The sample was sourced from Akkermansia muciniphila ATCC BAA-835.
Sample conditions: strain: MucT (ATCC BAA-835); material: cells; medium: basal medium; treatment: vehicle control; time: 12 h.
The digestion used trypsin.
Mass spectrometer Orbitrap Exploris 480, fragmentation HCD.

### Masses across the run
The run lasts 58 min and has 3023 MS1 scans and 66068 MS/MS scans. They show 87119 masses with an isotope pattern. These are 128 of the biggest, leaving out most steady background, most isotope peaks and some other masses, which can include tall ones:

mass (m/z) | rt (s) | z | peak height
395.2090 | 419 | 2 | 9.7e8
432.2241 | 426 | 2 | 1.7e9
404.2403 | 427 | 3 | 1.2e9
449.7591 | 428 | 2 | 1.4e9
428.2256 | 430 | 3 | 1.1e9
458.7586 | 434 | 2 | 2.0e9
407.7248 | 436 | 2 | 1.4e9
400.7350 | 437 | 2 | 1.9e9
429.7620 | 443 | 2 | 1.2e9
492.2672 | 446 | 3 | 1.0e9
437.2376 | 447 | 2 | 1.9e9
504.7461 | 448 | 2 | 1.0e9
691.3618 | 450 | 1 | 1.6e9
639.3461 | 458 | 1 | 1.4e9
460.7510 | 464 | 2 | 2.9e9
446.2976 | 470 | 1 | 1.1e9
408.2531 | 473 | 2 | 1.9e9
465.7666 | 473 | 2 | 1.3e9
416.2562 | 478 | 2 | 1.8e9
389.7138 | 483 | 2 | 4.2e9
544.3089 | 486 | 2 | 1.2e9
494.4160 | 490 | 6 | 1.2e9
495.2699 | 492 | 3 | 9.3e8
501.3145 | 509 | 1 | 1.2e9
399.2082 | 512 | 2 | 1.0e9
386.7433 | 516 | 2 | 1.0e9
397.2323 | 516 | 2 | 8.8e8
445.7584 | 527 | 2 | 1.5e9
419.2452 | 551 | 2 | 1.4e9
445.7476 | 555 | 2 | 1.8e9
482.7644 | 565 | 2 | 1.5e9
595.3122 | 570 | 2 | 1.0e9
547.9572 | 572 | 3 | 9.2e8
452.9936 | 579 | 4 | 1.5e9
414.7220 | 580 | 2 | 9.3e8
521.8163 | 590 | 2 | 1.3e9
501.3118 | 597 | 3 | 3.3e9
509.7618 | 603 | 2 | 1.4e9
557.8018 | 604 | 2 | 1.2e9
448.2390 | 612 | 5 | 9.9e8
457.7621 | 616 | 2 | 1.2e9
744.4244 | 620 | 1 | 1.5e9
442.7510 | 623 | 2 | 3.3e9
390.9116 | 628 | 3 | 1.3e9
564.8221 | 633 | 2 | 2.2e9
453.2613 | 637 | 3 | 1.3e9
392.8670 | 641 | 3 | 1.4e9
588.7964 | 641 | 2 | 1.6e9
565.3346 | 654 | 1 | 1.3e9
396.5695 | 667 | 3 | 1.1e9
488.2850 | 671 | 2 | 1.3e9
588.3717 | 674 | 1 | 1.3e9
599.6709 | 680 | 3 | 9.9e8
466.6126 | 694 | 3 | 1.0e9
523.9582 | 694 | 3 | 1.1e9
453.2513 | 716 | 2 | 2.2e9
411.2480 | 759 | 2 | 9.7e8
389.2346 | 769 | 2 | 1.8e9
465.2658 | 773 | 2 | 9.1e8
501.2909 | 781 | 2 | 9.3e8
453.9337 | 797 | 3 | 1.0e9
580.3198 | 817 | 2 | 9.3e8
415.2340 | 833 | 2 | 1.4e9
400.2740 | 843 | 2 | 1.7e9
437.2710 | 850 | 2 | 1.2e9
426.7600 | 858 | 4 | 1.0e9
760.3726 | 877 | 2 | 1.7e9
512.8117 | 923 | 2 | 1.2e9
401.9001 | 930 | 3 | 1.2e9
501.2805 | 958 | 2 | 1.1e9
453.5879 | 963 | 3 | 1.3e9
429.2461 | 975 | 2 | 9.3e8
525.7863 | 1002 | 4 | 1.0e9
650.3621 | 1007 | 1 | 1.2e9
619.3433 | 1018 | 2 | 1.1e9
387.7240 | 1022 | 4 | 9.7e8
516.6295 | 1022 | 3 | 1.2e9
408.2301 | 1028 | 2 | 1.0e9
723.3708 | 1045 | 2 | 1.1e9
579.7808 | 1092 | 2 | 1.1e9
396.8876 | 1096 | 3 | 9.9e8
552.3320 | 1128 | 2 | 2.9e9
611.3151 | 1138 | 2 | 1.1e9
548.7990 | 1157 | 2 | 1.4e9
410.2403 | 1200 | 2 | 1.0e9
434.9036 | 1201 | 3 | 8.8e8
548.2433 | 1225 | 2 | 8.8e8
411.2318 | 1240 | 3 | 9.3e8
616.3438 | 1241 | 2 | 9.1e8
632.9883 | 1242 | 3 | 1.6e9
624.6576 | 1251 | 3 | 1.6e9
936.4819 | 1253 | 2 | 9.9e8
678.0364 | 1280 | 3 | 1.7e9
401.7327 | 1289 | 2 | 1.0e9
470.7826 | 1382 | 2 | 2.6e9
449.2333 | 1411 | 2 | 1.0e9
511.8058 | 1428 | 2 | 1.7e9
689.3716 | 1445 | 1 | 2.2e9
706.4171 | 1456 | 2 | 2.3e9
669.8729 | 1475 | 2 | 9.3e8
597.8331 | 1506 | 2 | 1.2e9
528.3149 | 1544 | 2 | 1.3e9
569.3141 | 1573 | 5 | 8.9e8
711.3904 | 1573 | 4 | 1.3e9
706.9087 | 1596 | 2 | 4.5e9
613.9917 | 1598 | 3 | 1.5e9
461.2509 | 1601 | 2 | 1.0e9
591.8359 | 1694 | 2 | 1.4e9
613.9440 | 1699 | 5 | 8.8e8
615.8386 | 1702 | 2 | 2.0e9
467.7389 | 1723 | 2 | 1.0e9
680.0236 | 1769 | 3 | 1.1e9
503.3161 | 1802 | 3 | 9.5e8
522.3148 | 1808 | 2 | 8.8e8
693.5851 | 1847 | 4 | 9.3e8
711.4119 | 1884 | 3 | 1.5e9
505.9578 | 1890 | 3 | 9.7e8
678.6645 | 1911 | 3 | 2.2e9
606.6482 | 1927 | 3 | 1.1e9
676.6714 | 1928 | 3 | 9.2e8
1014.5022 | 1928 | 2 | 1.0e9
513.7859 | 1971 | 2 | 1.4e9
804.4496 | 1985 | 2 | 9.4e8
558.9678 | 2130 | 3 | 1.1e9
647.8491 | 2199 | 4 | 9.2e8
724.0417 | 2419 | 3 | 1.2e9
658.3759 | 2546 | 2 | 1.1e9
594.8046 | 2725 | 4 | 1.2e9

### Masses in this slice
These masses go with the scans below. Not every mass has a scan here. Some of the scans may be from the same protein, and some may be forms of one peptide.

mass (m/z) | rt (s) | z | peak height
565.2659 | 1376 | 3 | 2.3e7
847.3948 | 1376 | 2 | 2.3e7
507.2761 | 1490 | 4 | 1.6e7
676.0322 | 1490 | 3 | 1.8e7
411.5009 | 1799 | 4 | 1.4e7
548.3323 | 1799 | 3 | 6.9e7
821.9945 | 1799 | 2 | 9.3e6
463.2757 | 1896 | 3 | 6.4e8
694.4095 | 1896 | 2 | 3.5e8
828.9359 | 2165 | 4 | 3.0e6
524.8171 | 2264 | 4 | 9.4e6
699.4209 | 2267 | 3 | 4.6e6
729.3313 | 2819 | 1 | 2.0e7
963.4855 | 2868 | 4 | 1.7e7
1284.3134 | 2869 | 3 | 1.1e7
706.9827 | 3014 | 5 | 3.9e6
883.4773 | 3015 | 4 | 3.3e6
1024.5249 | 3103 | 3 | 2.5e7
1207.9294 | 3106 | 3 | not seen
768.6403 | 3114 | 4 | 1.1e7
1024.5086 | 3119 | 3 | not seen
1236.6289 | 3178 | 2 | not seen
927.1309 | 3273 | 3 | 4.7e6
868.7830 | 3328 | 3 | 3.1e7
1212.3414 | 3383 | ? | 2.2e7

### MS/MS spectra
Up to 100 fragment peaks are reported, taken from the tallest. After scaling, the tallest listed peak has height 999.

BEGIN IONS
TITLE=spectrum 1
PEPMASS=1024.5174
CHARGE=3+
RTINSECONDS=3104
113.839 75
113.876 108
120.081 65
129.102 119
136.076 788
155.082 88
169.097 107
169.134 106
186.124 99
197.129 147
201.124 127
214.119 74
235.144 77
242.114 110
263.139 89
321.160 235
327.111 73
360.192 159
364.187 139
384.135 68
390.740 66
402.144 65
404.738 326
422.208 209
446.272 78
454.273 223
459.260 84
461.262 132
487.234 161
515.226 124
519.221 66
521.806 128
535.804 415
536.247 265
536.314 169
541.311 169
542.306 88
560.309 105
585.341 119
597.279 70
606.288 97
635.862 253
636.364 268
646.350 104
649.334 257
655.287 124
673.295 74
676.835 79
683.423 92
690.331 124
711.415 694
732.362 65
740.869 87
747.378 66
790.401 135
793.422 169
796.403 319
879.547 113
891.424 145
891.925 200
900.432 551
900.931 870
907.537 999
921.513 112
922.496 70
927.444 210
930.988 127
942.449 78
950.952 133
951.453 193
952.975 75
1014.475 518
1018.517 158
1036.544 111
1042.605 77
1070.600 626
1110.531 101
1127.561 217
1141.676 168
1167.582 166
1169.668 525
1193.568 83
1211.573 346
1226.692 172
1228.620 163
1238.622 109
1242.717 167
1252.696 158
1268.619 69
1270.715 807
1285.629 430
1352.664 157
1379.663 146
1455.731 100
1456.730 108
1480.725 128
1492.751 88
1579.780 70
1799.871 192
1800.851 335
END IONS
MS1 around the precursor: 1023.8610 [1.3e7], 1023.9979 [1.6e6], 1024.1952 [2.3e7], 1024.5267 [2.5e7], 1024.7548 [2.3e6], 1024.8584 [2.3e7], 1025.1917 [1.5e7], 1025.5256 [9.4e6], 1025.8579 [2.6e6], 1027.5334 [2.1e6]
Peak annotations: 446.272 -> y4; 646.350 -> y6; 793.422 -> y7; 921.513 -> y8; 461.262 -> y8 2+; 1036.544 -> y9; 1167.582 -> y10; 1238.622 -> y11; 1352.664 -> y12; 676.835 -> y12 2+; 1480.725 -> y13; 740.869 -> y13 2+; 1579.780 -> y14; 790.401 -> y14 2+; 930.988 -> y17 2+; 747.378 -> b6; 1110.531 -> b9; 1211.573 -> b10; 606.288 -> b10 2+; 1379.663 -> b12; 690.331 -> b12 2+; 1492.751 -> b13; 796.403 -> b14 2+; 952.975 -> b17 2+; 1193.568 -> b10-H2O; 597.279 -> b10-H2O 2+; 120.081 -> immonium F; 136.076 -> immonium Y
Potential peptides:
1. ETVNRFYEATPAIVQNAMDKFAELTGR 0.99
Protein: Pyruvate flavodoxin/ferredoxin oxidoreductase domain protein (Amuc_0799, B2UQ98)

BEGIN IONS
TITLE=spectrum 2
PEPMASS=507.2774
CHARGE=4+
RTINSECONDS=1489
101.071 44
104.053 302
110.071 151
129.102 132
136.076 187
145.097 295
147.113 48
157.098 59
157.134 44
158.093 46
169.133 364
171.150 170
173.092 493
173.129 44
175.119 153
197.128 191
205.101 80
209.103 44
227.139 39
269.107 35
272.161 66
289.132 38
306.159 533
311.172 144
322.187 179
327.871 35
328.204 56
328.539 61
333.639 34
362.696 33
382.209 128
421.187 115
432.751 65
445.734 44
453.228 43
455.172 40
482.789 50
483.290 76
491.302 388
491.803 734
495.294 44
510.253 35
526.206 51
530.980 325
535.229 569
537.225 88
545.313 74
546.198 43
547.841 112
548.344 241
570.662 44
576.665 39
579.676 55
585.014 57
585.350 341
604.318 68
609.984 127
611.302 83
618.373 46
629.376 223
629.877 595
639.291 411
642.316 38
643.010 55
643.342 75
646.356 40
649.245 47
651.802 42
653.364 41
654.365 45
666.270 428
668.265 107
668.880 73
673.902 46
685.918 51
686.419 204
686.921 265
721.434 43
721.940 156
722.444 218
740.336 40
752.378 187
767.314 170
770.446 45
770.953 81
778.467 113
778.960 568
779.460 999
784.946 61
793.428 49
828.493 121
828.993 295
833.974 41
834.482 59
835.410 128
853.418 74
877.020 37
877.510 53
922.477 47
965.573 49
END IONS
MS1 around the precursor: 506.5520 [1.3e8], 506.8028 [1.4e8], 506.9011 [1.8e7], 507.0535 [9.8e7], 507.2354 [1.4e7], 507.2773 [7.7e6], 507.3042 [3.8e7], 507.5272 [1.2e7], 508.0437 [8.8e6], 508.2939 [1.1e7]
Peak annotations: 147.113 -> y1; 545.313 -> y5; 646.356 -> y6; 793.428 -> y7; 922.477 -> y8; 609.984 -> y17 3+; 643.010 -> y18 3+; 129.102 -> y1-H2O; 453.228 -> y8-NH3 2+; 171.150 -> a2; 104.053 -> immonium M; 136.076 -> immonium Y; 643.342 -> y18 3+ iso1
Potential peptides:
1. VVGGRYGLSSKEFTPAMVK 0.90
Protein: Pyruvate flavodoxin/ferredoxin oxidoreductase domain protein (Amuc_0799, B2UQ98)
Likely co-fragmented peptide: IAHMGELTMNDMR, charge 3, m/z 506.90; its peaks: 175.119 -> y1; 306.159 -> y2; 322.187 -> b3; 421.187 -> y3; 510.253 -> b5; 535.229 -> y4; 639.291 -> b6; 666.270 -> y5; 752.378 -> b7; 767.314 -> y6

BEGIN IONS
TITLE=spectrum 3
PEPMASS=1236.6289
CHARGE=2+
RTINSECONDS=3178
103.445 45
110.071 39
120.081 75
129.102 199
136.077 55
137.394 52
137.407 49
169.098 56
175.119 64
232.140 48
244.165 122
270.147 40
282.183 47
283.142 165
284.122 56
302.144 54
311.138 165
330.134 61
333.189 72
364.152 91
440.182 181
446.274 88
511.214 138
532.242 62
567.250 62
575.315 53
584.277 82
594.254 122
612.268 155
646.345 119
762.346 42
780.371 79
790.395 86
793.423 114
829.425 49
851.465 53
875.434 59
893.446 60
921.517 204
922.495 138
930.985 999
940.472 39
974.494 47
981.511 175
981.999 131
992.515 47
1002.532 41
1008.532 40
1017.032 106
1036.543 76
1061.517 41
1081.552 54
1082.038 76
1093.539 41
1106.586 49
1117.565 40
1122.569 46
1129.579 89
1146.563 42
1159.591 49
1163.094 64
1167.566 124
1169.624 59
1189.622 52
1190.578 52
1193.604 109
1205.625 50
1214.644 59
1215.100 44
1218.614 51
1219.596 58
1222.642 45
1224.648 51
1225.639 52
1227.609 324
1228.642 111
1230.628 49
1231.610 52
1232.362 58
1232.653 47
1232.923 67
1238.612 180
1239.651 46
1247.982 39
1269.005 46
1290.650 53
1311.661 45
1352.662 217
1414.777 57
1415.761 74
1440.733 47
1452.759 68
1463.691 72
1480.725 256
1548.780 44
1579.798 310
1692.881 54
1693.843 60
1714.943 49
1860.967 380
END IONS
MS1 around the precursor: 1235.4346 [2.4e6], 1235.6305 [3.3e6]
Compared with scan 1, this peptide measures about 599.29 Da lighter. Recurring here: that scan's y8, y9, y11, y12, y13, y14, y14 2+ and y17 2+. Shifted by that mass: scan 1's b13 to 893.446 (b8 here).
Peak annotations: 175.119 -> y1; 232.140 -> y2; 333.189 -> y3; 446.274 -> y4; 575.315 -> y5; 646.345 -> y6; 793.423 -> y7; 921.517 -> y8; 1036.543 -> y9; 1238.612 -> y11; 1352.662 -> y12; 1480.725 -> y13; 1579.798 -> y14; 790.395 -> y14 2+; 1692.881 -> y15; 1860.967 -> y17; 930.985 -> y17 2+; 981.511 -> y18 2+; 1017.032 -> y19 2+; 1081.552 -> y20 2+; 1163.094 -> y21 2+; 311.138 -> b2; 440.182 -> b3; 511.214 -> b4; 612.268 -> b5; 893.446 -> b8; 992.515 -> b9; 1463.691 -> y13-NH3; 1008.532 -> y19-NH3 2+; 594.254 -> b5-H2O; 762.346 -> b7-H2O; 875.434 -> b8-H2O; 974.494 -> b9-H2O; 940.472 -> b17-H2O 2+; 1061.517 -> b19-H2O 2+; 283.142 -> a2; 1227.609 -> parent-H2O 2+; 169.098 -> int PA; 270.147 -> int ATP; 282.183 -> int PAI; 364.152 -> int YEA; 120.081 -> immonium F; 136.077 -> immonium Y
Potential peptides:
1. FYEATPAIVQNAMDKFAELTGR 0.90
Protein: Pyruvate flavodoxin/ferredoxin oxidoreductase domain protein (Amuc_0799, B2UQ98)

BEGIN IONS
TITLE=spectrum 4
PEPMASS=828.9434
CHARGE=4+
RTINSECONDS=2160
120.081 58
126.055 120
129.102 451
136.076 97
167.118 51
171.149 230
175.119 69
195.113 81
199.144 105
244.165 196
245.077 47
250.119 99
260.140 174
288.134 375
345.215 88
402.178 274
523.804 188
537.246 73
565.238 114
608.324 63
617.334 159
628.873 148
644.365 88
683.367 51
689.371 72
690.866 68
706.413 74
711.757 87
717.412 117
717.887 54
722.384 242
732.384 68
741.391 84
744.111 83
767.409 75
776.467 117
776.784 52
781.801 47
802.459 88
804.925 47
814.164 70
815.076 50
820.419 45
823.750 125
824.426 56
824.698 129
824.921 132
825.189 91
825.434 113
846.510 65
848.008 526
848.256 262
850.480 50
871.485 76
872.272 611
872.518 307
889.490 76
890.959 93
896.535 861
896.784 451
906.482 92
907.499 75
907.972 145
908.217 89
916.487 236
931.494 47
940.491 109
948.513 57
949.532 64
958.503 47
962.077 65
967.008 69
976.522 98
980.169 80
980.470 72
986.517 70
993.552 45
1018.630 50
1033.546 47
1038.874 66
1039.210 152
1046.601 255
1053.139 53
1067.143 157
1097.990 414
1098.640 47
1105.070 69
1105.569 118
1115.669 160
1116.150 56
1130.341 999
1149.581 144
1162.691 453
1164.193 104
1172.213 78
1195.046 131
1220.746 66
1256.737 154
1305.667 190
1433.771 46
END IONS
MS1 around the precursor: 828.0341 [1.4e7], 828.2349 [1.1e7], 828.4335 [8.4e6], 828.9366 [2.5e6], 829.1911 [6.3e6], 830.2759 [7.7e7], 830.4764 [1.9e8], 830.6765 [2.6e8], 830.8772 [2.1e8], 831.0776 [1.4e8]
Peak annotations: 244.165 -> y2; 345.215 -> y3; 644.365 -> y6; 871.485 -> y8; 986.517 -> y9; 1149.581 -> y10; 1305.667 -> y12; 1433.771 -> y13; 916.487 -> y17 2+; 967.008 -> y18 2+; 1105.070 -> y20 2+; 1038.874 -> y29 3+; 199.144 -> b2; 689.371 -> b7; 802.459 -> b8; 889.490 -> b9; 976.522 -> b10; 617.334 -> b12 2+; 690.866 -> b13 2+; 741.391 -> b14 2+; 825.434 -> b16 2+; 890.959 -> b17 2+; 940.491 -> b18 2+; 129.102 -> y1-H2O; 907.972 -> y17-NH3 2+; 958.503 -> b10-H2O; 608.324 -> b12-H2O 2+; 732.384 -> b14-H2O 2+; 931.494 -> b18-H2O 2+; 171.149 -> a2; 824.426 -> parent-H2O 4+; 120.081 -> immonium F; 136.076 -> immonium Y; 1039.210 -> y29 3+ iso1; 1105.569 -> y20 2+ iso1
Potential peptides:
1. VVGGRYGLSSKEFTPAMVKGVYDNLALDTPK 0.99
Protein: Pyruvate flavodoxin/ferredoxin oxidoreductase domain protein (Amuc_0799, B2UQ98)

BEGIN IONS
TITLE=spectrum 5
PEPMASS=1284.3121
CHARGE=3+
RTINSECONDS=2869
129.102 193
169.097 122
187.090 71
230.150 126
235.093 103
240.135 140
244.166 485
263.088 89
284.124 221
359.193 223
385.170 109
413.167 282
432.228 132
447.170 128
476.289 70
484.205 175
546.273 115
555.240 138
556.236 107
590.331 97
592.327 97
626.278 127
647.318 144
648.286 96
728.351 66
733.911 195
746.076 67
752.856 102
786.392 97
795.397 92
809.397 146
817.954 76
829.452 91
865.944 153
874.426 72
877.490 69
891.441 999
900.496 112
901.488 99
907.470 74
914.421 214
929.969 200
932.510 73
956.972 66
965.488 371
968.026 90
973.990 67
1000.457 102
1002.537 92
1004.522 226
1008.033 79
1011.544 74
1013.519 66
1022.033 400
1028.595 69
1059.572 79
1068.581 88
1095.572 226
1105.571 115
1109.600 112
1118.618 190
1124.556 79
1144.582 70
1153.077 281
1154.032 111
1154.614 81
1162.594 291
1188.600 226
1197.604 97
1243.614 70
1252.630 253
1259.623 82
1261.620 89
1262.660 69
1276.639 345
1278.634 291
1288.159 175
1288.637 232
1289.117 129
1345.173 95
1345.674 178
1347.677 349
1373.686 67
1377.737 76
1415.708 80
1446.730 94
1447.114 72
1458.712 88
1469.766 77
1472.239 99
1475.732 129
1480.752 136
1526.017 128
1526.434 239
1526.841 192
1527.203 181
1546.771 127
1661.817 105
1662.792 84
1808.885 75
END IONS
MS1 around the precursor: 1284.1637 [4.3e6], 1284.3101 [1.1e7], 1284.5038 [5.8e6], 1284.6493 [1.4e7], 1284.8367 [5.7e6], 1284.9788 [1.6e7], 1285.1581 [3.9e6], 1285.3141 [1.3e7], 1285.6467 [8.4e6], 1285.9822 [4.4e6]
Peak annotations: 244.166 -> y2; 432.228 -> y4; 546.273 -> y5; 647.318 -> y6; 891.441 -> y8; 1004.522 -> y9; 1105.571 -> y10; 1162.594 -> y11; 1276.639 -> y12; 1347.677 -> y13; 1475.732 -> y14; 1546.771 -> y15; 1661.817 -> y16; 1808.885 -> y17; 230.150 -> b2; 359.193 -> b3; 728.351 -> b7; 914.421 -> b9; 1124.556 -> b11; 1261.620 -> b12; 752.856 -> b14 2+; 809.397 -> b15 2+; 865.944 -> b16 2+; 929.969 -> b17 2+; 965.488 -> b18 2+; 1022.033 -> b19 2+; 1095.572 -> b20 2+; 1153.077 -> b21 2+; 1188.600 -> b22 2+; 1252.630 -> b23 2+; 1288.159 -> b24 2+; 1345.173 -> b25 2+; 1373.686 -> b26 2+; 1480.752 -> b28 2+; 129.102 -> y1-H2O; 1144.582 -> y11-H2O; 1259.623 -> y12-NH3; 1458.712 -> y14-NH3; 1243.614 -> b12-H2O; 956.972 -> b18-NH3 2+; 1013.519 -> b19-NH3 2+; 1472.239 -> b28-NH3 2+; 1278.634 -> parent-NH3 3+; 284.124 -> int EPG; 556.236 -> int PGSQGE; 648.286 -> int PFTNGM; 1345.674 -> b25 2+ iso1
Potential peptides:
1. TKEPGSQGEPLHQDIIQALFDAQANGTLPFTNGMPK 0.99
Protein: Pyruvate flavodoxin/ferredoxin oxidoreductase domain protein (Amuc_0799, B2UQ98)

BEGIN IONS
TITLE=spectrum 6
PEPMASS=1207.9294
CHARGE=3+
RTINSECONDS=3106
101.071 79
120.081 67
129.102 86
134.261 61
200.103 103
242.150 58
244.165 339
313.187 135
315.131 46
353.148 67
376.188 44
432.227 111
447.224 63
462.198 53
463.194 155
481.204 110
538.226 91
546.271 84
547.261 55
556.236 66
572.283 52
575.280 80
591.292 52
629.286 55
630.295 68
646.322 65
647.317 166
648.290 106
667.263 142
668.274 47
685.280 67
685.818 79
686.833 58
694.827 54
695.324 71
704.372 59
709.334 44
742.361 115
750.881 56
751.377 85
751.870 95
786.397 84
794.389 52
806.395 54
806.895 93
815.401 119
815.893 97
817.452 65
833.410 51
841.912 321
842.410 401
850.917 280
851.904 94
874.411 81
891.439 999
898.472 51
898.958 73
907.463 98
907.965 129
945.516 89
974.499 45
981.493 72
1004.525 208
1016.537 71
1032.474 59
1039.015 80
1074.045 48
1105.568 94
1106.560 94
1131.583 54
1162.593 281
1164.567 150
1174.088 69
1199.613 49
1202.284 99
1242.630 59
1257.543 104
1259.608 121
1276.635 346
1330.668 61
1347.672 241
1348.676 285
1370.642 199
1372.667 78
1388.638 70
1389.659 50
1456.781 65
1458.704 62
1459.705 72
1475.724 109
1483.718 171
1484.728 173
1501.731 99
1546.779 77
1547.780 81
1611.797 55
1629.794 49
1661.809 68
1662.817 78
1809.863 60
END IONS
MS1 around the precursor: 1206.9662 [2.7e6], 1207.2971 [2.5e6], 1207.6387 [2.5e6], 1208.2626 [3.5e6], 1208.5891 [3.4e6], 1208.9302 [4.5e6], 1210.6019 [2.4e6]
Relative to scan 5, this peptide measures about 229.15 Da lighter. Recurring here: that scan's y9, y10, y11, y12, y13, y14, y15 and y16. Moved by the same mass, divided by the ion's charge: scan 5's b9 to 685.280 (b7 here), b12 to 1032.474 (b10 here), b15 2+ to 694.827 (b13 2+ here), b16 2+ to 751.377 (b14 2+ here), b17 2+ to 815.401 (b15 2+ here).
Peak annotations: 244.165 -> y2; 432.227 -> y4; 546.271 -> y5; 647.317 -> y6; 794.389 -> y7; 891.439 -> y8; 1004.525 -> y9; 1105.568 -> y10; 1162.593 -> y11; 1276.635 -> y12; 1347.672 -> y13; 1475.724 -> y14; 1546.779 -> y15; 1661.809 -> y16; 556.236 -> b6; 685.280 -> b7; 1032.474 -> b10; 1388.638 -> b13; 694.827 -> b13 2+; 1501.731 -> b14; 751.377 -> b14 2+; 1629.794 -> b15; 815.401 -> b15 2+; 850.917 -> b16 2+; 907.463 -> b17 2+; 129.102 -> y1-H2O; 630.295 -> y6-NH3; 874.411 -> y8-NH3; 1259.608 -> y12-NH3; 1458.704 -> y14-NH3; 353.148 -> b4-H2O; 481.204 -> b5-H2O; 538.226 -> b6-H2O; 667.263 -> b7-H2O; 1257.543 -> b12-H2O; 629.286 -> b12-H2O 2+; 1370.642 -> b13-H2O; 685.818 -> b13-H2O 2+; 1483.718 -> b14-H2O; 742.361 -> b14-H2O 2+; 1611.797 -> b15-H2O; 806.395 -> b15-H2O 2+; 806.895 -> b15-NH3 2+; 841.912 -> b16-H2O 2+; 842.410 -> b16-NH3 2+; 898.958 -> b17-NH3 2+; 1164.567 -> b22-H2O 2+; 200.103 -> int QA; 242.150 -> int IQ; 313.187 -> int IQA; 315.131 -> int QGE; 376.188 -> int LFD; 447.224 -> int ALFD; 462.198 -> int FDAQ; 591.292 -> int PLHQD; 704.372 -> int PLHQDI; 101.071 -> immonium Q; 120.081 -> immonium F; 695.324 -> b13 2+ iso1; 907.965 -> b17 2+ iso1; 1348.676 -> y13 iso1; 1459.705 -> y14-NH3 iso1; 1484.728 -> b14-H2O iso1; 1547.780 -> y15 iso1; 1662.817 -> y16 iso1
Potential peptides:
1. EPGSQGEPLHQDIIQALFDAQANGTLPFTNGMPK 0.99
Protein: Pyruvate flavodoxin/ferredoxin oxidoreductase domain protein (Amuc_0799, B2UQ98)

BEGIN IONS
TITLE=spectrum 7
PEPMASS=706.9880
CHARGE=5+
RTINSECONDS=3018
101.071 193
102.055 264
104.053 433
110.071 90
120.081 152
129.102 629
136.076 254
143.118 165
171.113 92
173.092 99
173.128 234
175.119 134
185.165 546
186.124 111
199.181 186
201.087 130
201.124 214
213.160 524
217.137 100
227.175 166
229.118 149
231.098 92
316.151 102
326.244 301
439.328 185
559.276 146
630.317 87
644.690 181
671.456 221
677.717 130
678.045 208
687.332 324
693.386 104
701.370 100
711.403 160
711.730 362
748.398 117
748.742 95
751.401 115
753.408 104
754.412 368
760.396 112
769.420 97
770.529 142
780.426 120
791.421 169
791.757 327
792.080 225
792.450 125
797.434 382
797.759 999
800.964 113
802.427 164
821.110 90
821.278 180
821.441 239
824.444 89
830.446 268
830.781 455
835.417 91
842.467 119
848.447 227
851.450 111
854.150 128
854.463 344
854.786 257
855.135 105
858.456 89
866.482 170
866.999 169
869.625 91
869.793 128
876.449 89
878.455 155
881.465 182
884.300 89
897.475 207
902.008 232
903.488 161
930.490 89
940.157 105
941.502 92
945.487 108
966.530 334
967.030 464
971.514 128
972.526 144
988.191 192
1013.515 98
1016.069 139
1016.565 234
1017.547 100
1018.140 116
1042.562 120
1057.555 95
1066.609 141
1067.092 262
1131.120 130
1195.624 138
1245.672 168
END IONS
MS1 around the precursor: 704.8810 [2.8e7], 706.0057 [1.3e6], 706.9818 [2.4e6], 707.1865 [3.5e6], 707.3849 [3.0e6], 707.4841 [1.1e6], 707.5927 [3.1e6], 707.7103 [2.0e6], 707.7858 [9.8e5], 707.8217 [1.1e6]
Peak annotations: 175.119 -> y1; 671.456 -> y6; 770.529 -> y7; 800.964 -> y14 2+; 866.482 -> y15 2+; 902.008 -> y16 2+; 966.530 -> y17 2+; 644.690 -> y17 3+; 1016.069 -> y18 2+; 677.717 -> y18 3+; 1066.609 -> y19 2+; 711.403 -> y19 3+; 1131.120 -> y20 2+; 754.412 -> y20 3+; 1195.624 -> y21 2+; 797.434 -> y21 3+; 830.446 -> y22 3+; 213.160 -> b2; 326.244 -> b3; 439.328 -> b4; 842.467 -> b9; 971.514 -> b10; 1042.562 -> b11; 792.450 -> y14-NH3 2+; 185.165 -> a2; 102.055 -> immonium E; 104.053 -> immonium M; 830.781 -> y22 3+ iso1; 967.030 -> y17 2+ iso1; 972.526 -> b10 iso1; 1016.565 -> y18 2+ iso1
Potential peptides:
1. VIILMGSGAEAVEETVEAMMTRENAKVGVLKVR 0.90
Protein: Pyruvate flavodoxin/ferredoxin oxidoreductase domain protein (Amuc_0799, B2UQ98)

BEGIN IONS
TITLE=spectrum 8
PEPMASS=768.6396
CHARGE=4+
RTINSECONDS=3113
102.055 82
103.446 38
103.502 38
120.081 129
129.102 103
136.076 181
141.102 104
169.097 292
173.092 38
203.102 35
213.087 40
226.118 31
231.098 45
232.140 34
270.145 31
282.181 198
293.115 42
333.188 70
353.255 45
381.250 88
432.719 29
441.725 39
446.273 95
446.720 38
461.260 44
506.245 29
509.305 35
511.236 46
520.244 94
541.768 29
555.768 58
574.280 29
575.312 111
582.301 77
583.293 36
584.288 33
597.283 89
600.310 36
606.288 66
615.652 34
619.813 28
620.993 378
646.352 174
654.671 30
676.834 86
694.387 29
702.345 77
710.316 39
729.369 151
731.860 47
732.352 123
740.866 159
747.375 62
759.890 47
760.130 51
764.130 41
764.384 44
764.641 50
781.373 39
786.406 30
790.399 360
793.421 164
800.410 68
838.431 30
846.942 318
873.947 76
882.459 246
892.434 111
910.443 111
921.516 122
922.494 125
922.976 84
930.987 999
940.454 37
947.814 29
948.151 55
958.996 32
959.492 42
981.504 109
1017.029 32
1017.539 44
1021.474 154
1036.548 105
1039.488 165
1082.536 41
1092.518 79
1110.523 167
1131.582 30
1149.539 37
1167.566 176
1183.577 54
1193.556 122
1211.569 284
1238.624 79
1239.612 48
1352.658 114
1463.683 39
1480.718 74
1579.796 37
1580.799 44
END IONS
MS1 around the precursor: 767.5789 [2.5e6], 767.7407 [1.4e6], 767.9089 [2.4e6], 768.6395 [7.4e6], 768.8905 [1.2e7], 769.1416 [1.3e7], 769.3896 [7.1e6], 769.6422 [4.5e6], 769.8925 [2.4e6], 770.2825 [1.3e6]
Same neutral mass as scan 1, in a different charge state and at about the same time. Recurring here: that scan's y11, y12, y12 2+, y13, y13 2+, y14, y14 2+ and y17 2+.
Peak annotations: 232.140 -> y2; 333.188 -> y3; 446.273 -> y4; 575.312 -> y5; 646.352 -> y6; 793.421 -> y7; 921.516 -> y8; 461.260 -> y8 2+; 1036.548 -> y9; 584.288 -> y10 2+; 1238.624 -> y11; 619.813 -> y11 2+; 1352.658 -> y12; 676.834 -> y12 2+; 1480.718 -> y13; 740.866 -> y13 2+; 1579.796 -> y14; 790.399 -> y14 2+; 846.942 -> y15 2+; 882.459 -> y16 2+; 930.987 -> y17 2+; 620.993 -> y17 3+; 981.504 -> y18 2+; 654.671 -> y18 3+; 1017.029 -> y19 2+; 947.814 -> y25 3+; 231.098 -> b2; 600.310 -> b5; 747.375 -> b6; 910.443 -> b7; 1039.488 -> b8; 520.244 -> b8 2+; 1110.523 -> b9; 555.768 -> b9 2+; 1211.569 -> b10; 606.288 -> b10 2+; 1463.683 -> y13-NH3; 731.860 -> y13-H2O 2+; 732.352 -> y13-NH3 2+; 838.431 -> y15-NH3 2+; 873.947 -> y16-NH3 2+; 213.087 -> b2-H2O; 582.301 -> b5-H2O; 729.369 -> b6-H2O; 892.434 -> b7-H2O; 446.720 -> b7-H2O 2+; 1021.474 -> b8-H2O; 511.236 -> b8-H2O 2+; 1092.518 -> b9-H2O; 1193.556 -> b10-H2O; 597.283 -> b10-H2O 2+; 102.055 -> a1; 203.102 -> a2; 1183.577 -> a10; 764.130 -> parent-H2O 4+; 764.384 -> parent-NH3 4+; 141.102 -> int PA-CO; 169.097 -> int PA; 173.092 -> int AT; 270.145 -> int ATP; 282.181 -> int PAI; 293.115 -> int YE; 381.250 -> int PAIV; 509.305 -> int PAIVQ; 120.081 -> immonium F; 136.076 -> immonium Y; 764.641 -> parent-NH3 4+ iso1; 948.151 -> y25 3+ iso1; 1017.539 -> y19 2+ iso1; 1580.799 -> y14 iso1
Potential peptides:
1. ETVNRFYEATPAIVQNAMDKFAELTGR 0.99
Protein: Pyruvate flavodoxin/ferredoxin oxidoreductase domain protein (Amuc_0799, B2UQ98)

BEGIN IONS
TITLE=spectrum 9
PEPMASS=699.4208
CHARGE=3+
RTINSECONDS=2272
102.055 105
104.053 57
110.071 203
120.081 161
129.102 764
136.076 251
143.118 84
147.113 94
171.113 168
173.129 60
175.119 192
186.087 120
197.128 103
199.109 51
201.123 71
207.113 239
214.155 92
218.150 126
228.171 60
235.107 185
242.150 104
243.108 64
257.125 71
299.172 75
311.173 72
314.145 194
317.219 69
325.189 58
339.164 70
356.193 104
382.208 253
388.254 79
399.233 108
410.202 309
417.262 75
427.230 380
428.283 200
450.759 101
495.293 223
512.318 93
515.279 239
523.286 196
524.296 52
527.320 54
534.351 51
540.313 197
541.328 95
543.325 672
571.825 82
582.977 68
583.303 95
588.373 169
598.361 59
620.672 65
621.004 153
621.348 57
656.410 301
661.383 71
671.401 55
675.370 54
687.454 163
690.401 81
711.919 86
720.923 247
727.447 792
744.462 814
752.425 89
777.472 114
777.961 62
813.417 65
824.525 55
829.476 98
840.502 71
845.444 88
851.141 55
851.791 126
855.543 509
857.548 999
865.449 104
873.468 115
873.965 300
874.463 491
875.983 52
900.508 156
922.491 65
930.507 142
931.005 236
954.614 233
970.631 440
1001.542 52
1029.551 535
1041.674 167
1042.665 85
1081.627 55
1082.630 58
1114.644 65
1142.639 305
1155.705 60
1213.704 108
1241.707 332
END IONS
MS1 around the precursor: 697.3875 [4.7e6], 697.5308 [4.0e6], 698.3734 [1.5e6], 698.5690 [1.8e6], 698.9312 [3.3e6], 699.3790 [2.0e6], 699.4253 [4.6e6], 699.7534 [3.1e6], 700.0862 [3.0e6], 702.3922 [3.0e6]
Peak annotations: 175.119 -> y1; 543.325 -> y5; 656.410 -> y6; 727.447 -> y7; 855.543 -> y8; 954.614 -> y9; 534.351 -> y10 2+; 840.502 -> y16 2+; 417.262 -> b3; 661.383 -> b5; 829.476 -> b7; 900.508 -> b8; 450.759 -> b8 2+; 1029.551 -> b9; 515.279 -> b9 2+; 1142.639 -> b10; 571.825 -> b10 2+; 1241.707 -> b11; 720.923 -> b13 2+; 777.472 -> b14 2+; 711.919 -> b13-H2O 2+; 1114.644 -> a10; 1213.704 -> a11; 102.055 -> immonium E; 120.081 -> immonium F
Potential peptides:
1. LFRPFPAAELVKALPATVR 0.99
Protein: Pyruvate flavodoxin/ferredoxin oxidoreductase domain protein (Amuc_0799, B2UQ98)
Likely co-fragmented peptide: LGANAILGVSLAVAK, charge 2, m/z 698.93; its peaks: 147.113 -> y1; 171.113 -> b2; 218.150 -> y2; 242.150 -> b3; 317.219 -> y3; 356.193 -> b4; 388.254 -> y4; 427.230 -> b5; 540.313 -> b6; 588.373 -> y6; 744.462 -> y8; 857.548 -> y9; 970.631 -> y10; 1041.674 -> y11; 1155.705 -> y12

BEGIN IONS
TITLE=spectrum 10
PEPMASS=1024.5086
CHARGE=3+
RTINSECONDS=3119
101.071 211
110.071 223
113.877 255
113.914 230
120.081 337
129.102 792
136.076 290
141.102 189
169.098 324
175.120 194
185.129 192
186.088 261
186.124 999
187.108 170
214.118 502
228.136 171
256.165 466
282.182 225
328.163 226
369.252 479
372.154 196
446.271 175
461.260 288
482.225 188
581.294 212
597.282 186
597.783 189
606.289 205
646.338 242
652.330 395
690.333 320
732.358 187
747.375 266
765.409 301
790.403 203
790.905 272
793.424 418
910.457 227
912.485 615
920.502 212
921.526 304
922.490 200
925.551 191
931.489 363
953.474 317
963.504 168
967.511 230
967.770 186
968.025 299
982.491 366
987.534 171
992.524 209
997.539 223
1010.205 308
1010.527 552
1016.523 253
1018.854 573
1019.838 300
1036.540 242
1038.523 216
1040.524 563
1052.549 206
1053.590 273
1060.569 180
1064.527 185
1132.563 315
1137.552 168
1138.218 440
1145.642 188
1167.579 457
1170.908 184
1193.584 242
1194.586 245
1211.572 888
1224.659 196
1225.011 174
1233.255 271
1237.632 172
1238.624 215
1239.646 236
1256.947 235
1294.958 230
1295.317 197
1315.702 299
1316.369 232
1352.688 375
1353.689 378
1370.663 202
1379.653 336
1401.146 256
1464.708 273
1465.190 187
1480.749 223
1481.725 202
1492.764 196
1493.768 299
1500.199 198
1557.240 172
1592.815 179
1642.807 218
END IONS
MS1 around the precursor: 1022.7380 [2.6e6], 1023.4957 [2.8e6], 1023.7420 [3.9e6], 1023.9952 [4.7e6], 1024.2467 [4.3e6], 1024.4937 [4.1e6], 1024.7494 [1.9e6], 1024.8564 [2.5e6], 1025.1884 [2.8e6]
Same neutral mass as scan 8, in a different charge state and at about the same time. The peaks in common include that scan's y7, y8, y8 2+, y9, y11, y12, y13 and y14 2+.
Peak annotations: 175.120 -> y1; 446.271 -> y4; 793.424 -> y7; 921.526 -> y8; 461.260 -> y8 2+; 1036.540 -> y9; 1167.579 -> y10; 1238.624 -> y11; 1352.688 -> y12; 1480.749 -> y13; 790.403 -> y14 2+; 747.375 -> b6; 910.457 -> b7; 1211.572 -> b10; 606.289 -> b10 2+; 1379.653 -> b12; 690.333 -> b12 2+; 1492.764 -> b13; 732.358 -> y13-NH3 2+; 922.490 -> y17-NH3 2+; 597.282 -> b10-H2O 2+; 597.783 -> b10-NH3 2+; 1018.854 -> parent-NH3 3+; 282.182 -> int PAI; 101.071 -> immonium Q; 120.081 -> immonium F; 136.076 -> immonium Y; 790.905 -> y14 2+ iso1; 1353.689 -> y12 iso1; 1493.768 -> b13 iso1
Potential peptides:
1. ETVNRFYEATPAIVQNAMDKFAELTGR 0.90
Protein: Pyruvate flavodoxin/ferredoxin oxidoreductase domain protein (Amuc_0799, B2UQ98)

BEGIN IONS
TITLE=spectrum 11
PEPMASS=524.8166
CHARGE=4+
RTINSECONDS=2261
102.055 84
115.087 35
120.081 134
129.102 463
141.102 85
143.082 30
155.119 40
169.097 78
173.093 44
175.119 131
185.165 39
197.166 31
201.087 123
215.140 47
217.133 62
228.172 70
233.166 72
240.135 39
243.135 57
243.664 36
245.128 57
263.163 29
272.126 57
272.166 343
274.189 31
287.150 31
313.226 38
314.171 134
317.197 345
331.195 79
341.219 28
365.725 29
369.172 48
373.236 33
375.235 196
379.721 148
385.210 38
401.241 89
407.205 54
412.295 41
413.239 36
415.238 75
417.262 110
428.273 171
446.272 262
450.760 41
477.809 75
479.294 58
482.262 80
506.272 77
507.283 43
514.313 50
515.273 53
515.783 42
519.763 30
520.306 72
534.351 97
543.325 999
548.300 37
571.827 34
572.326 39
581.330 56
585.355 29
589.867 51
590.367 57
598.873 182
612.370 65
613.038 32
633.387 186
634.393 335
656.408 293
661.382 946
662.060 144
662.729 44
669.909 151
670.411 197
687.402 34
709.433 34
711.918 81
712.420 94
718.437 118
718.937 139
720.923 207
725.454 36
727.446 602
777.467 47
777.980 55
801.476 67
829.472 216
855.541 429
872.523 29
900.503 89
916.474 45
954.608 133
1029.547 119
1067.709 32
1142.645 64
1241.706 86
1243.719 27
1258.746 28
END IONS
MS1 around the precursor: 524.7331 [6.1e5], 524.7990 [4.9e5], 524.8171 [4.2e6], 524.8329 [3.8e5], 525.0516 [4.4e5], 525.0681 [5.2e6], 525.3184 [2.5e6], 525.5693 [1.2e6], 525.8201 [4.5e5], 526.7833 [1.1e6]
Same neutral mass as scan 9, in a different charge state and at about the same time. Recurring here: scan 9's b14 2+, y1, y5, y6, y7, y8, y9 and y10 2+.
Peak annotations: 175.119 -> y1; 274.189 -> y2; 375.235 -> y3; 446.272 -> y4; 543.325 -> y5; 272.166 -> y5 2+; 656.408 -> y6; 727.446 -> y7; 855.541 -> y8; 428.273 -> y8 2+; 954.608 -> y9; 477.809 -> y9 2+; 534.351 -> y10 2+; 598.873 -> y11 2+; 634.393 -> y12 2+; 669.909 -> y13 2+; 718.437 -> y14 2+; 479.294 -> y14 3+; 417.262 -> b3; 514.313 -> b4; 661.382 -> b5; 331.195 -> b5 2+; 379.721 -> b6 2+; 829.472 -> b7; 415.238 -> b7 2+; 900.503 -> b8; 450.760 -> b8 2+; 1029.547 -> b9; 1142.645 -> b10; 571.827 -> b10 2+; 1241.706 -> b11; 720.923 -> b13 2+; 777.467 -> b14 2+; 263.163 -> y5-H2O 2+; 709.433 -> y7-H2O; 589.867 -> y11-H2O 2+; 506.272 -> b9-H2O 2+; 711.918 -> b13-H2O 2+; 233.166 -> a2; 633.387 -> a5; 801.476 -> a7; 115.087 -> int AA-CO; 141.102 -> int PA-CO; 143.082 -> int AA; 169.097 -> int PA; 173.093 -> int AT; 201.087 -> int AE; 215.140 -> int EL-CO; 217.133 -> int PF-CO; 228.172 -> int VK; 240.135 -> int PAA; 243.135 -> int EL; 245.128 -> int PF; 272.126 -> int AAE; 313.226 -> int KAL; 314.171 -> int AEL; 385.210 -> int AAEL; 412.295 -> int LVKA; 413.239 -> int AELV; 482.262 -> int PAAEL; 548.300 -> int FRPF; 581.330 -> int PAAELV; 102.055 -> immonium E; 120.081 -> immonium F; 572.326 -> b10 2+ iso1; 590.367 -> y11-H2O 2+ iso1; 670.411 -> y13 2+ iso1; 712.420 -> b13-H2O 2+ iso1; 718.937 -> y14 2+ iso1
Potential peptides:
1. LFRPFPAAELVKALPATVR 0.99
Protein: Pyruvate flavodoxin/ferredoxin oxidoreductase domain protein (Amuc_0799, B2UQ98)

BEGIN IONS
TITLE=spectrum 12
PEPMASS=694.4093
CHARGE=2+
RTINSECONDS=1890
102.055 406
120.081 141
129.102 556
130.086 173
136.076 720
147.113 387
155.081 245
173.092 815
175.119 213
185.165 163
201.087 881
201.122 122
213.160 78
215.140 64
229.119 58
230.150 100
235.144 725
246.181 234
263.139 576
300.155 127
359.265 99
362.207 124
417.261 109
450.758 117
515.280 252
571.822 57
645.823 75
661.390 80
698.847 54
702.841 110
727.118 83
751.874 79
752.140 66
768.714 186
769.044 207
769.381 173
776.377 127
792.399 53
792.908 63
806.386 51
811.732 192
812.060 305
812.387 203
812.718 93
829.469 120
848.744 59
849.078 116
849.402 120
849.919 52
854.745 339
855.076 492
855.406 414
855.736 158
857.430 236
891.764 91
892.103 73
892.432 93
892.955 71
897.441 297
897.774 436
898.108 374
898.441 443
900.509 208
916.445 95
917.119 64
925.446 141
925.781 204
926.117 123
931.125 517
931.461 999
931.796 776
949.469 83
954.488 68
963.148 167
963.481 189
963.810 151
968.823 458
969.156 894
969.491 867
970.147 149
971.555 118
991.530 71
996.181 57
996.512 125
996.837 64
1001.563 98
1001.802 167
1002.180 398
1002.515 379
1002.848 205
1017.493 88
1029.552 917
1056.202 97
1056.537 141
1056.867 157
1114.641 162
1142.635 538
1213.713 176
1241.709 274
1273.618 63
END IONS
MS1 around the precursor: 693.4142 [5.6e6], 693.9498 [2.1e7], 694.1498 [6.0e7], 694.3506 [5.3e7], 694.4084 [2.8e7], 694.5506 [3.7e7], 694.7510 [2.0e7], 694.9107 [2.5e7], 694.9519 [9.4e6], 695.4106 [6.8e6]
Compared with scan 11, the neutral mass is about 708.43 Da lighter. Shared peaks include scan 11's b3, b7, b8, b8 2+, b9, b10, b10 2+ and b11. Shifted by that mass: scan 11's y8 to 147.113 (y1 here), y9 to 246.181 (y2 here).
Peak annotations: 147.113 -> y1; 246.181 -> y2; 359.265 -> y3; 971.555 -> y9; 417.261 -> b3; 829.469 -> b7; 900.509 -> b8; 450.758 -> b8 2+; 1029.552 -> b9; 515.280 -> b9 2+; 1142.635 -> b10; 571.822 -> b10 2+; 1241.709 -> b11; 129.102 -> y1-H2O; 130.086 -> y1-NH3; 1001.563 -> a9; 1114.641 -> a10; 1213.713 -> a11; 102.055 -> immonium E; 120.081 -> immonium F
Potential peptides:
1. LFRPFPAAELVK 0.99
Protein: Pyruvate flavodoxin/ferredoxin oxidoreductase domain protein (Amuc_0799, B2UQ98)

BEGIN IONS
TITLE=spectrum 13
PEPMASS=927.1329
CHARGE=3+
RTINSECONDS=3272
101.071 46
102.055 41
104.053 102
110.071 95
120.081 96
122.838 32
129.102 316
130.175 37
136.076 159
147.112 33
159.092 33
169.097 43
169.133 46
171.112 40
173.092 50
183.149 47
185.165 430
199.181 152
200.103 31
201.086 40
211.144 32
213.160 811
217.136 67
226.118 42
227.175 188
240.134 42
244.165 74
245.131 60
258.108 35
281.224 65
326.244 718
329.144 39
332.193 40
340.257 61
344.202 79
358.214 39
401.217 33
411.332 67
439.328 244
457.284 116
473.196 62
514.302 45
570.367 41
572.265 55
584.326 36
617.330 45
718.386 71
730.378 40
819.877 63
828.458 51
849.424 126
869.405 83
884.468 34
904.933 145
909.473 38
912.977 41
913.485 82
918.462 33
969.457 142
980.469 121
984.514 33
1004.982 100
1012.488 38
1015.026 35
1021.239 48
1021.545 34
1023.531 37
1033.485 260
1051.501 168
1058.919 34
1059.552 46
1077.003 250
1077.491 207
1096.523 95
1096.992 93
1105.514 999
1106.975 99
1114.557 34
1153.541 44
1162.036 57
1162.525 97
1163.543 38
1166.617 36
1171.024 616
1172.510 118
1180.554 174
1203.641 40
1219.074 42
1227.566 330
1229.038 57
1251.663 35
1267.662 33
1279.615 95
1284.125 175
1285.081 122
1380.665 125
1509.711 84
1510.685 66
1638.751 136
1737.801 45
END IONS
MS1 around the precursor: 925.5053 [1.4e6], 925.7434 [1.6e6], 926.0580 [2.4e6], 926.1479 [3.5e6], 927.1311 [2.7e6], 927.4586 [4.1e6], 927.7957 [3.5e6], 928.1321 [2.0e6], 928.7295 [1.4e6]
Against scan 7, this peptide measures about 751.53 Da lighter. Shared peaks include that scan's b2, b3 and b4. Moved by the same mass, divided by the ion's charge: that scan's y21 2+ to 819.877 (y14 2+ here).
Peak annotations: 147.112 -> y1; 332.193 -> y3; 617.330 -> y5; 718.386 -> y6; 849.424 -> y7; 980.469 -> y8; 1051.501 -> y9; 1180.554 -> y10; 1279.615 -> y11; 1380.665 -> y12; 1509.711 -> y13; 1638.751 -> y14; 819.877 -> y14 2+; 1737.801 -> y15; 869.405 -> y15 2+; 904.933 -> y16 2+; 969.457 -> y17 2+; 1004.982 -> y18 2+; 1033.485 -> y19 2+; 1077.003 -> y20 2+; 1105.514 -> y21 2+; 1171.024 -> y22 2+; 1227.566 -> y23 2+; 1284.125 -> y24 2+; 213.160 -> b2; 326.244 -> b3; 439.328 -> b4; 570.367 -> b5; 129.102 -> y1-H2O; 1162.525 -> y10-H2O; 1096.523 -> y21-H2O 2+; 1096.992 -> y21-NH3 2+; 1162.036 -> y22-H2O 2+; 1219.074 -> y23-NH3 2+; 185.165 -> a2; 411.332 -> a4; 171.112 -> int AV; 173.092 -> int AE-CO; 199.181 -> int II-CO; 201.086 -> int AE; 217.136 -> int LM-CO; 227.175 -> int II; 245.131 -> int LM; 258.108 -> int GAE; 329.144 -> int GAEA; 340.257 -> int IIL; 358.214 -> int ILM; 102.055 -> immonium E; 104.053 -> immonium M
Potential peptides:
1. VIILMGSGAEAVEETVEAMMTRENAK 0.99
Protein: Pyruvate flavodoxin/ferredoxin oxidoreductase domain protein (Amuc_0799, B2UQ98)

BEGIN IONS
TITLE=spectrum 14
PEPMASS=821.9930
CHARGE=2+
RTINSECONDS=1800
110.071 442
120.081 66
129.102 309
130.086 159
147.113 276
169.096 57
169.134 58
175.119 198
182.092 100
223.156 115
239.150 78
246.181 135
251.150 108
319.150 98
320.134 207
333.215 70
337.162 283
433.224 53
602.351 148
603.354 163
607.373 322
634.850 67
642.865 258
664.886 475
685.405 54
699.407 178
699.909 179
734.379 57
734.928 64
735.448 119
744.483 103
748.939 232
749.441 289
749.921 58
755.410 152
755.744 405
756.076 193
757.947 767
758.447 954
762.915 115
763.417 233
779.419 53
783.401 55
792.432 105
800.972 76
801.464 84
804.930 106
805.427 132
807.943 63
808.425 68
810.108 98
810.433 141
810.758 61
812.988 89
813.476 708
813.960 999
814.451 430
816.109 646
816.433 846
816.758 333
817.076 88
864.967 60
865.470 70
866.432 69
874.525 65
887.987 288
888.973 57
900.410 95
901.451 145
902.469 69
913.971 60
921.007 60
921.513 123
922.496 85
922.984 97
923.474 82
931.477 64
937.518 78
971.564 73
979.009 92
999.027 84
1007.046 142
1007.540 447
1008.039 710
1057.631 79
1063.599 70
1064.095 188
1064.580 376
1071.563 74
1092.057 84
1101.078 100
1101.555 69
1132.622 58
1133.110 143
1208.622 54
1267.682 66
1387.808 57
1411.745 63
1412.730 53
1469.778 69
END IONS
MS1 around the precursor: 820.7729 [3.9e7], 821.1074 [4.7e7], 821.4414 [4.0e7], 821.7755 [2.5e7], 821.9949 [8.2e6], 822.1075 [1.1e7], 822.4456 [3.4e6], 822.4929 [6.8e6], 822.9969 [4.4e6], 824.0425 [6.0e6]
Compared with scan 12, this peptide measures about 255.17 Da heavier. Recurring here: that scan's y1, y2 and y9. Shifted by that mass, divided by the ion's charge: scan 12's b9 2+ to 642.865 (b11 2+ here), b10 2+ to 699.407 (b12 2+ here).
Peak annotations: 147.113 -> y1; 246.181 -> y2; 971.564 -> y9; 1387.808 -> y12; 642.865 -> b11 2+; 699.407 -> b12 2+; 748.939 -> b13 2+; 129.102 -> y1-H2O; 130.086 -> y1-NH3; 685.405 -> y12-H2O 2+; 239.150 -> b2-NH3; 812.988 -> parent-H2O 2+; 813.476 -> parent-NH3 2+; 120.081 -> immonium F; 699.909 -> b12 2+ iso1; 749.441 -> b13 2+ iso1
Potential peptides:
1. VRLFRPFPAAELVK 0.90
Protein: Pyruvate flavodoxin/ferredoxin oxidoreductase domain protein (Amuc_0799, B2UQ98)

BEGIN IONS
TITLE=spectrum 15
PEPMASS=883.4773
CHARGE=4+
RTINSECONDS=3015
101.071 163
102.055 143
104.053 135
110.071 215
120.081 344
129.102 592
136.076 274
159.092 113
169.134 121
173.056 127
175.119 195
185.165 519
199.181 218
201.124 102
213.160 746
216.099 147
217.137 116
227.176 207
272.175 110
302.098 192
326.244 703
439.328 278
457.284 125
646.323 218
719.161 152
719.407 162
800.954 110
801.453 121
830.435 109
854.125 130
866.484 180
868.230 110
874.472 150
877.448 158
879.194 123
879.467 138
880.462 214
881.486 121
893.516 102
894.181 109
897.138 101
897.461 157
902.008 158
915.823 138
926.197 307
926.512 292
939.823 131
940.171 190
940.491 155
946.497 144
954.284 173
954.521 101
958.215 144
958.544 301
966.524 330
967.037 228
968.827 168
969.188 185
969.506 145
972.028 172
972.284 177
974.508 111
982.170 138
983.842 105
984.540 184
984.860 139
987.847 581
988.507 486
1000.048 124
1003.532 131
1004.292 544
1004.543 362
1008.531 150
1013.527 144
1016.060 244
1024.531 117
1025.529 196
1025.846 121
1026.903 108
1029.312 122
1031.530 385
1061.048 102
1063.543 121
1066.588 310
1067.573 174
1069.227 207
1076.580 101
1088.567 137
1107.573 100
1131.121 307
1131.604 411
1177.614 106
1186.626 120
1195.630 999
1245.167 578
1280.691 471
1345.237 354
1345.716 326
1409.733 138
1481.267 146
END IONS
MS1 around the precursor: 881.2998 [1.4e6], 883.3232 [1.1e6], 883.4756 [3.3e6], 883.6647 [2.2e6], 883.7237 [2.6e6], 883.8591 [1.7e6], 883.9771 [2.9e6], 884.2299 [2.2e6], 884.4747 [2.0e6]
Same neutral mass as scan 7, in a different charge state and at about the same time. Recurring here: scan 7's y15 2+, y16 2+, y17 2+, y18 2+, y19 2+, y20 2+, y21 2+ and y22 3+.
Peak annotations: 175.119 -> y1; 800.954 -> y14 2+; 866.484 -> y15 2+; 902.008 -> y16 2+; 966.524 -> y17 2+; 1016.060 -> y18 2+; 1066.588 -> y19 2+; 1131.121 -> y20 2+; 1195.630 -> y21 2+; 1245.167 -> y22 2+; 830.435 -> y22 3+; 1280.691 -> y23 2+; 854.125 -> y23 3+; 897.138 -> y24 3+; 939.823 -> y26 3+; 968.827 -> y27 3+; 1481.267 -> y28 2+; 987.847 -> y28 3+; 1031.530 -> y29 3+; 1069.227 -> y30 3+; 213.160 -> b2; 326.244 -> b3; 439.328 -> b4; 1186.626 -> y21-H2O 2+; 1024.531 -> b11-H2O; 185.165 -> a2; 216.099 -> int SGA; 102.055 -> immonium E; 104.053 -> immonium M; 801.453 -> y14 2+ iso1
Potential peptides:
1. VIILMGSGAEAVEETVEAMMTRENAKVGVLKVR 0.99
Protein: Pyruvate flavodoxin/ferredoxin oxidoreductase domain protein (Amuc_0799, B2UQ98)

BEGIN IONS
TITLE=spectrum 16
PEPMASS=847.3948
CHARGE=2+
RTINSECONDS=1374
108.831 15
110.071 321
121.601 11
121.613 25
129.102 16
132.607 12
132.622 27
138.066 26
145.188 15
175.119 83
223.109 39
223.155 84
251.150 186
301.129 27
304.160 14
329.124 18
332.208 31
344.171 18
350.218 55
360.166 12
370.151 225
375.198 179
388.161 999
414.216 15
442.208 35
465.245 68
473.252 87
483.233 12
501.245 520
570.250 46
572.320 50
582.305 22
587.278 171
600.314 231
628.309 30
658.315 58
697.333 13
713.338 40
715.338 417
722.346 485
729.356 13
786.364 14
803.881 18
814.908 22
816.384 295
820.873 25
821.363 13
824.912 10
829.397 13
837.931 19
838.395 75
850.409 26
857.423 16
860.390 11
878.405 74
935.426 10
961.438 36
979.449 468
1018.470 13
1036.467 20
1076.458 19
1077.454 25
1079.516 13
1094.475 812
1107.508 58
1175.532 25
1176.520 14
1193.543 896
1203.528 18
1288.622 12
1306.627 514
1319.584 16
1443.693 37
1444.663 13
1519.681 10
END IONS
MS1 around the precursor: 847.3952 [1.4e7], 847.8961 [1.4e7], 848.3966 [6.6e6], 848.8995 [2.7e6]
Peak annotations: 175.119 -> y1; 304.160 -> y2; 375.198 -> y3; 587.278 -> y5; 658.315 -> y6; 816.384 -> y8; 1094.475 -> y10; 1193.543 -> y11; 1306.627 -> y12; 1443.693 -> y13; 722.346 -> y13 2+; 803.881 -> y14 2+; 388.161 -> b3; 501.245 -> b4; 600.314 -> b5; 715.338 -> b6; 878.405 -> b7; 979.449 -> b8; 1036.467 -> b9; 1107.508 -> b10; 1319.584 -> b12; 1519.681 -> b14; 570.250 -> y5-NH3; 1076.458 -> y10-H2O; 1077.454 -> y10-NH3; 1175.532 -> y11-H2O; 1176.520 -> y11-NH3; 1288.622 -> y12-H2O; 713.338 -> y13-H2O 2+; 370.151 -> b3-H2O; 483.233 -> b4-H2O; 582.305 -> b5-H2O; 697.333 -> b6-H2O; 860.390 -> b7-H2O; 961.438 -> b8-H2O; 1018.470 -> b9-H2O; 223.109 -> a2; 360.166 -> a3; 473.252 -> a4; 572.320 -> a5; 850.409 -> a7; 1079.516 -> a10; 838.395 -> parent-H2O 2+; 223.155 -> int HL-CO; 251.150 -> int HL; 301.129 -> int YH; 350.218 -> int HLV; 414.216 -> int YHL; 465.245 -> int HLVD; 110.071 -> immonium H
Potential peptides:
1. SYHLVDYTGAPDAER 0.99
Protein: Pyruvate flavodoxin/ferredoxin oxidoreductase domain protein (Amuc_0799, B2UQ98)

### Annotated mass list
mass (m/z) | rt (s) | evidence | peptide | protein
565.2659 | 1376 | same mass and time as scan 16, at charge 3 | SYHLVDYTGAPDAER | Pyruvate flavodoxin/ferredoxin oxidoreductase domain protein (B2UQ98)
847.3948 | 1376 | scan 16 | SYHLVDYTGAPDAER | Pyruvate flavodoxin/ferredoxin oxidoreductase domain protein (B2UQ98)
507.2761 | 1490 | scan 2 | VVGGRYGLSSKEFTPAMVK | Pyruvate flavodoxin/ferredoxin oxidoreductase domain protein (B2UQ98)
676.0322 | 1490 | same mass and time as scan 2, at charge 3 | VVGGRYGLSSKEFTPAMVK | Pyruvate flavodoxin/ferredoxin oxidoreductase domain protein (B2UQ98)
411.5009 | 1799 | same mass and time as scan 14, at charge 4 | VRLFRPFPAAELVK | Pyruvate flavodoxin/ferredoxin oxidoreductase domain protein (B2UQ98)
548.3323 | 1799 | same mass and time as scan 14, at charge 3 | VRLFRPFPAAELVK | Pyruvate flavodoxin/ferredoxin oxidoreductase domain protein (B2UQ98)
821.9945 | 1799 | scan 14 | VRLFRPFPAAELVK | Pyruvate flavodoxin/ferredoxin oxidoreductase domain protein (B2UQ98)
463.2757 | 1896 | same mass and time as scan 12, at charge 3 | LFRPFPAAELVK | Pyruvate flavodoxin/ferredoxin oxidoreductase domain protein (B2UQ98)
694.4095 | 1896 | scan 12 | LFRPFPAAELVK | Pyruvate flavodoxin/ferredoxin oxidoreductase domain protein (B2UQ98)
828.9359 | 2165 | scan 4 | VVGGRYGLSSKEFTPAMVKGVYDNLALDTPK | Pyruvate flavodoxin/ferredoxin oxidoreductase domain protein (B2UQ98)
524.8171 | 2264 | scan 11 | LFRPFPAAELVKALPATVR | Pyruvate flavodoxin/ferredoxin oxidoreductase domain protein (B2UQ98)
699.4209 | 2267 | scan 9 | LFRPFPAAELVKALPATVR | Pyruvate flavodoxin/ferredoxin oxidoreductase domain protein (B2UQ98)
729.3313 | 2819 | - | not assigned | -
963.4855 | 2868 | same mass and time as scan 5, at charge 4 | TKEPGSQGEPLHQDIIQALFDAQANGTLPFTNGMPK | Pyruvate flavodoxin/ferredoxin oxidoreductase domain protein (B2UQ98)
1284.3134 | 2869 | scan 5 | TKEPGSQGEPLHQDIIQALFDAQANGTLPFTNGMPK | Pyruvate flavodoxin/ferredoxin oxidoreductase domain protein (B2UQ98)
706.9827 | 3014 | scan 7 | VIILMGSGAEAVEETVEAMMTRENAKVGVLKVR | Pyruvate flavodoxin/ferredoxin oxidoreductase domain protein (B2UQ98)
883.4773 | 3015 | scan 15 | VIILMGSGAEAVEETVEAMMTRENAKVGVLKVR | Pyruvate flavodoxin/ferredoxin oxidoreductase domain protein (B2UQ98)
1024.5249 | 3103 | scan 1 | ETVNRFYEATPAIVQNAMDKFAELTGR | Pyruvate flavodoxin/ferredoxin oxidoreductase domain protein (B2UQ98)
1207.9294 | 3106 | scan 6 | EPGSQGEPLHQDIIQALFDAQANGTLPFTNGMPK | Pyruvate flavodoxin/ferredoxin oxidoreductase domain protein (B2UQ98)
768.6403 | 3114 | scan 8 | ETVNRFYEATPAIVQNAMDKFAELTGR | Pyruvate flavodoxin/ferredoxin oxidoreductase domain protein (B2UQ98)
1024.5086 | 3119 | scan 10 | ETVNRFYEATPAIVQNAMDKFAELTGR | Pyruvate flavodoxin/ferredoxin oxidoreductase domain protein (B2UQ98)
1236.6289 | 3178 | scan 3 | FYEATPAIVQNAMDKFAELTGR | Pyruvate flavodoxin/ferredoxin oxidoreductase domain protein (B2UQ98)
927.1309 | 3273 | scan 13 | VIILMGSGAEAVEETVEAMMTRENAK | Pyruvate flavodoxin/ferredoxin oxidoreductase domain protein (B2UQ98)
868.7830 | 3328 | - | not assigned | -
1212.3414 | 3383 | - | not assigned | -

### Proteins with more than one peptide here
- Scans 1, 2, 3, 4, 5, 6, 7, 8, 9, 10, 11, 12, 13, 14, 15 and 16: 12 peptides of Pyruvate flavodoxin/ferredoxin oxidoreductase domain protein (Amuc_0799, B2UQ98). These scans cover residues 234-327 and 335-401 of its 1192 residues.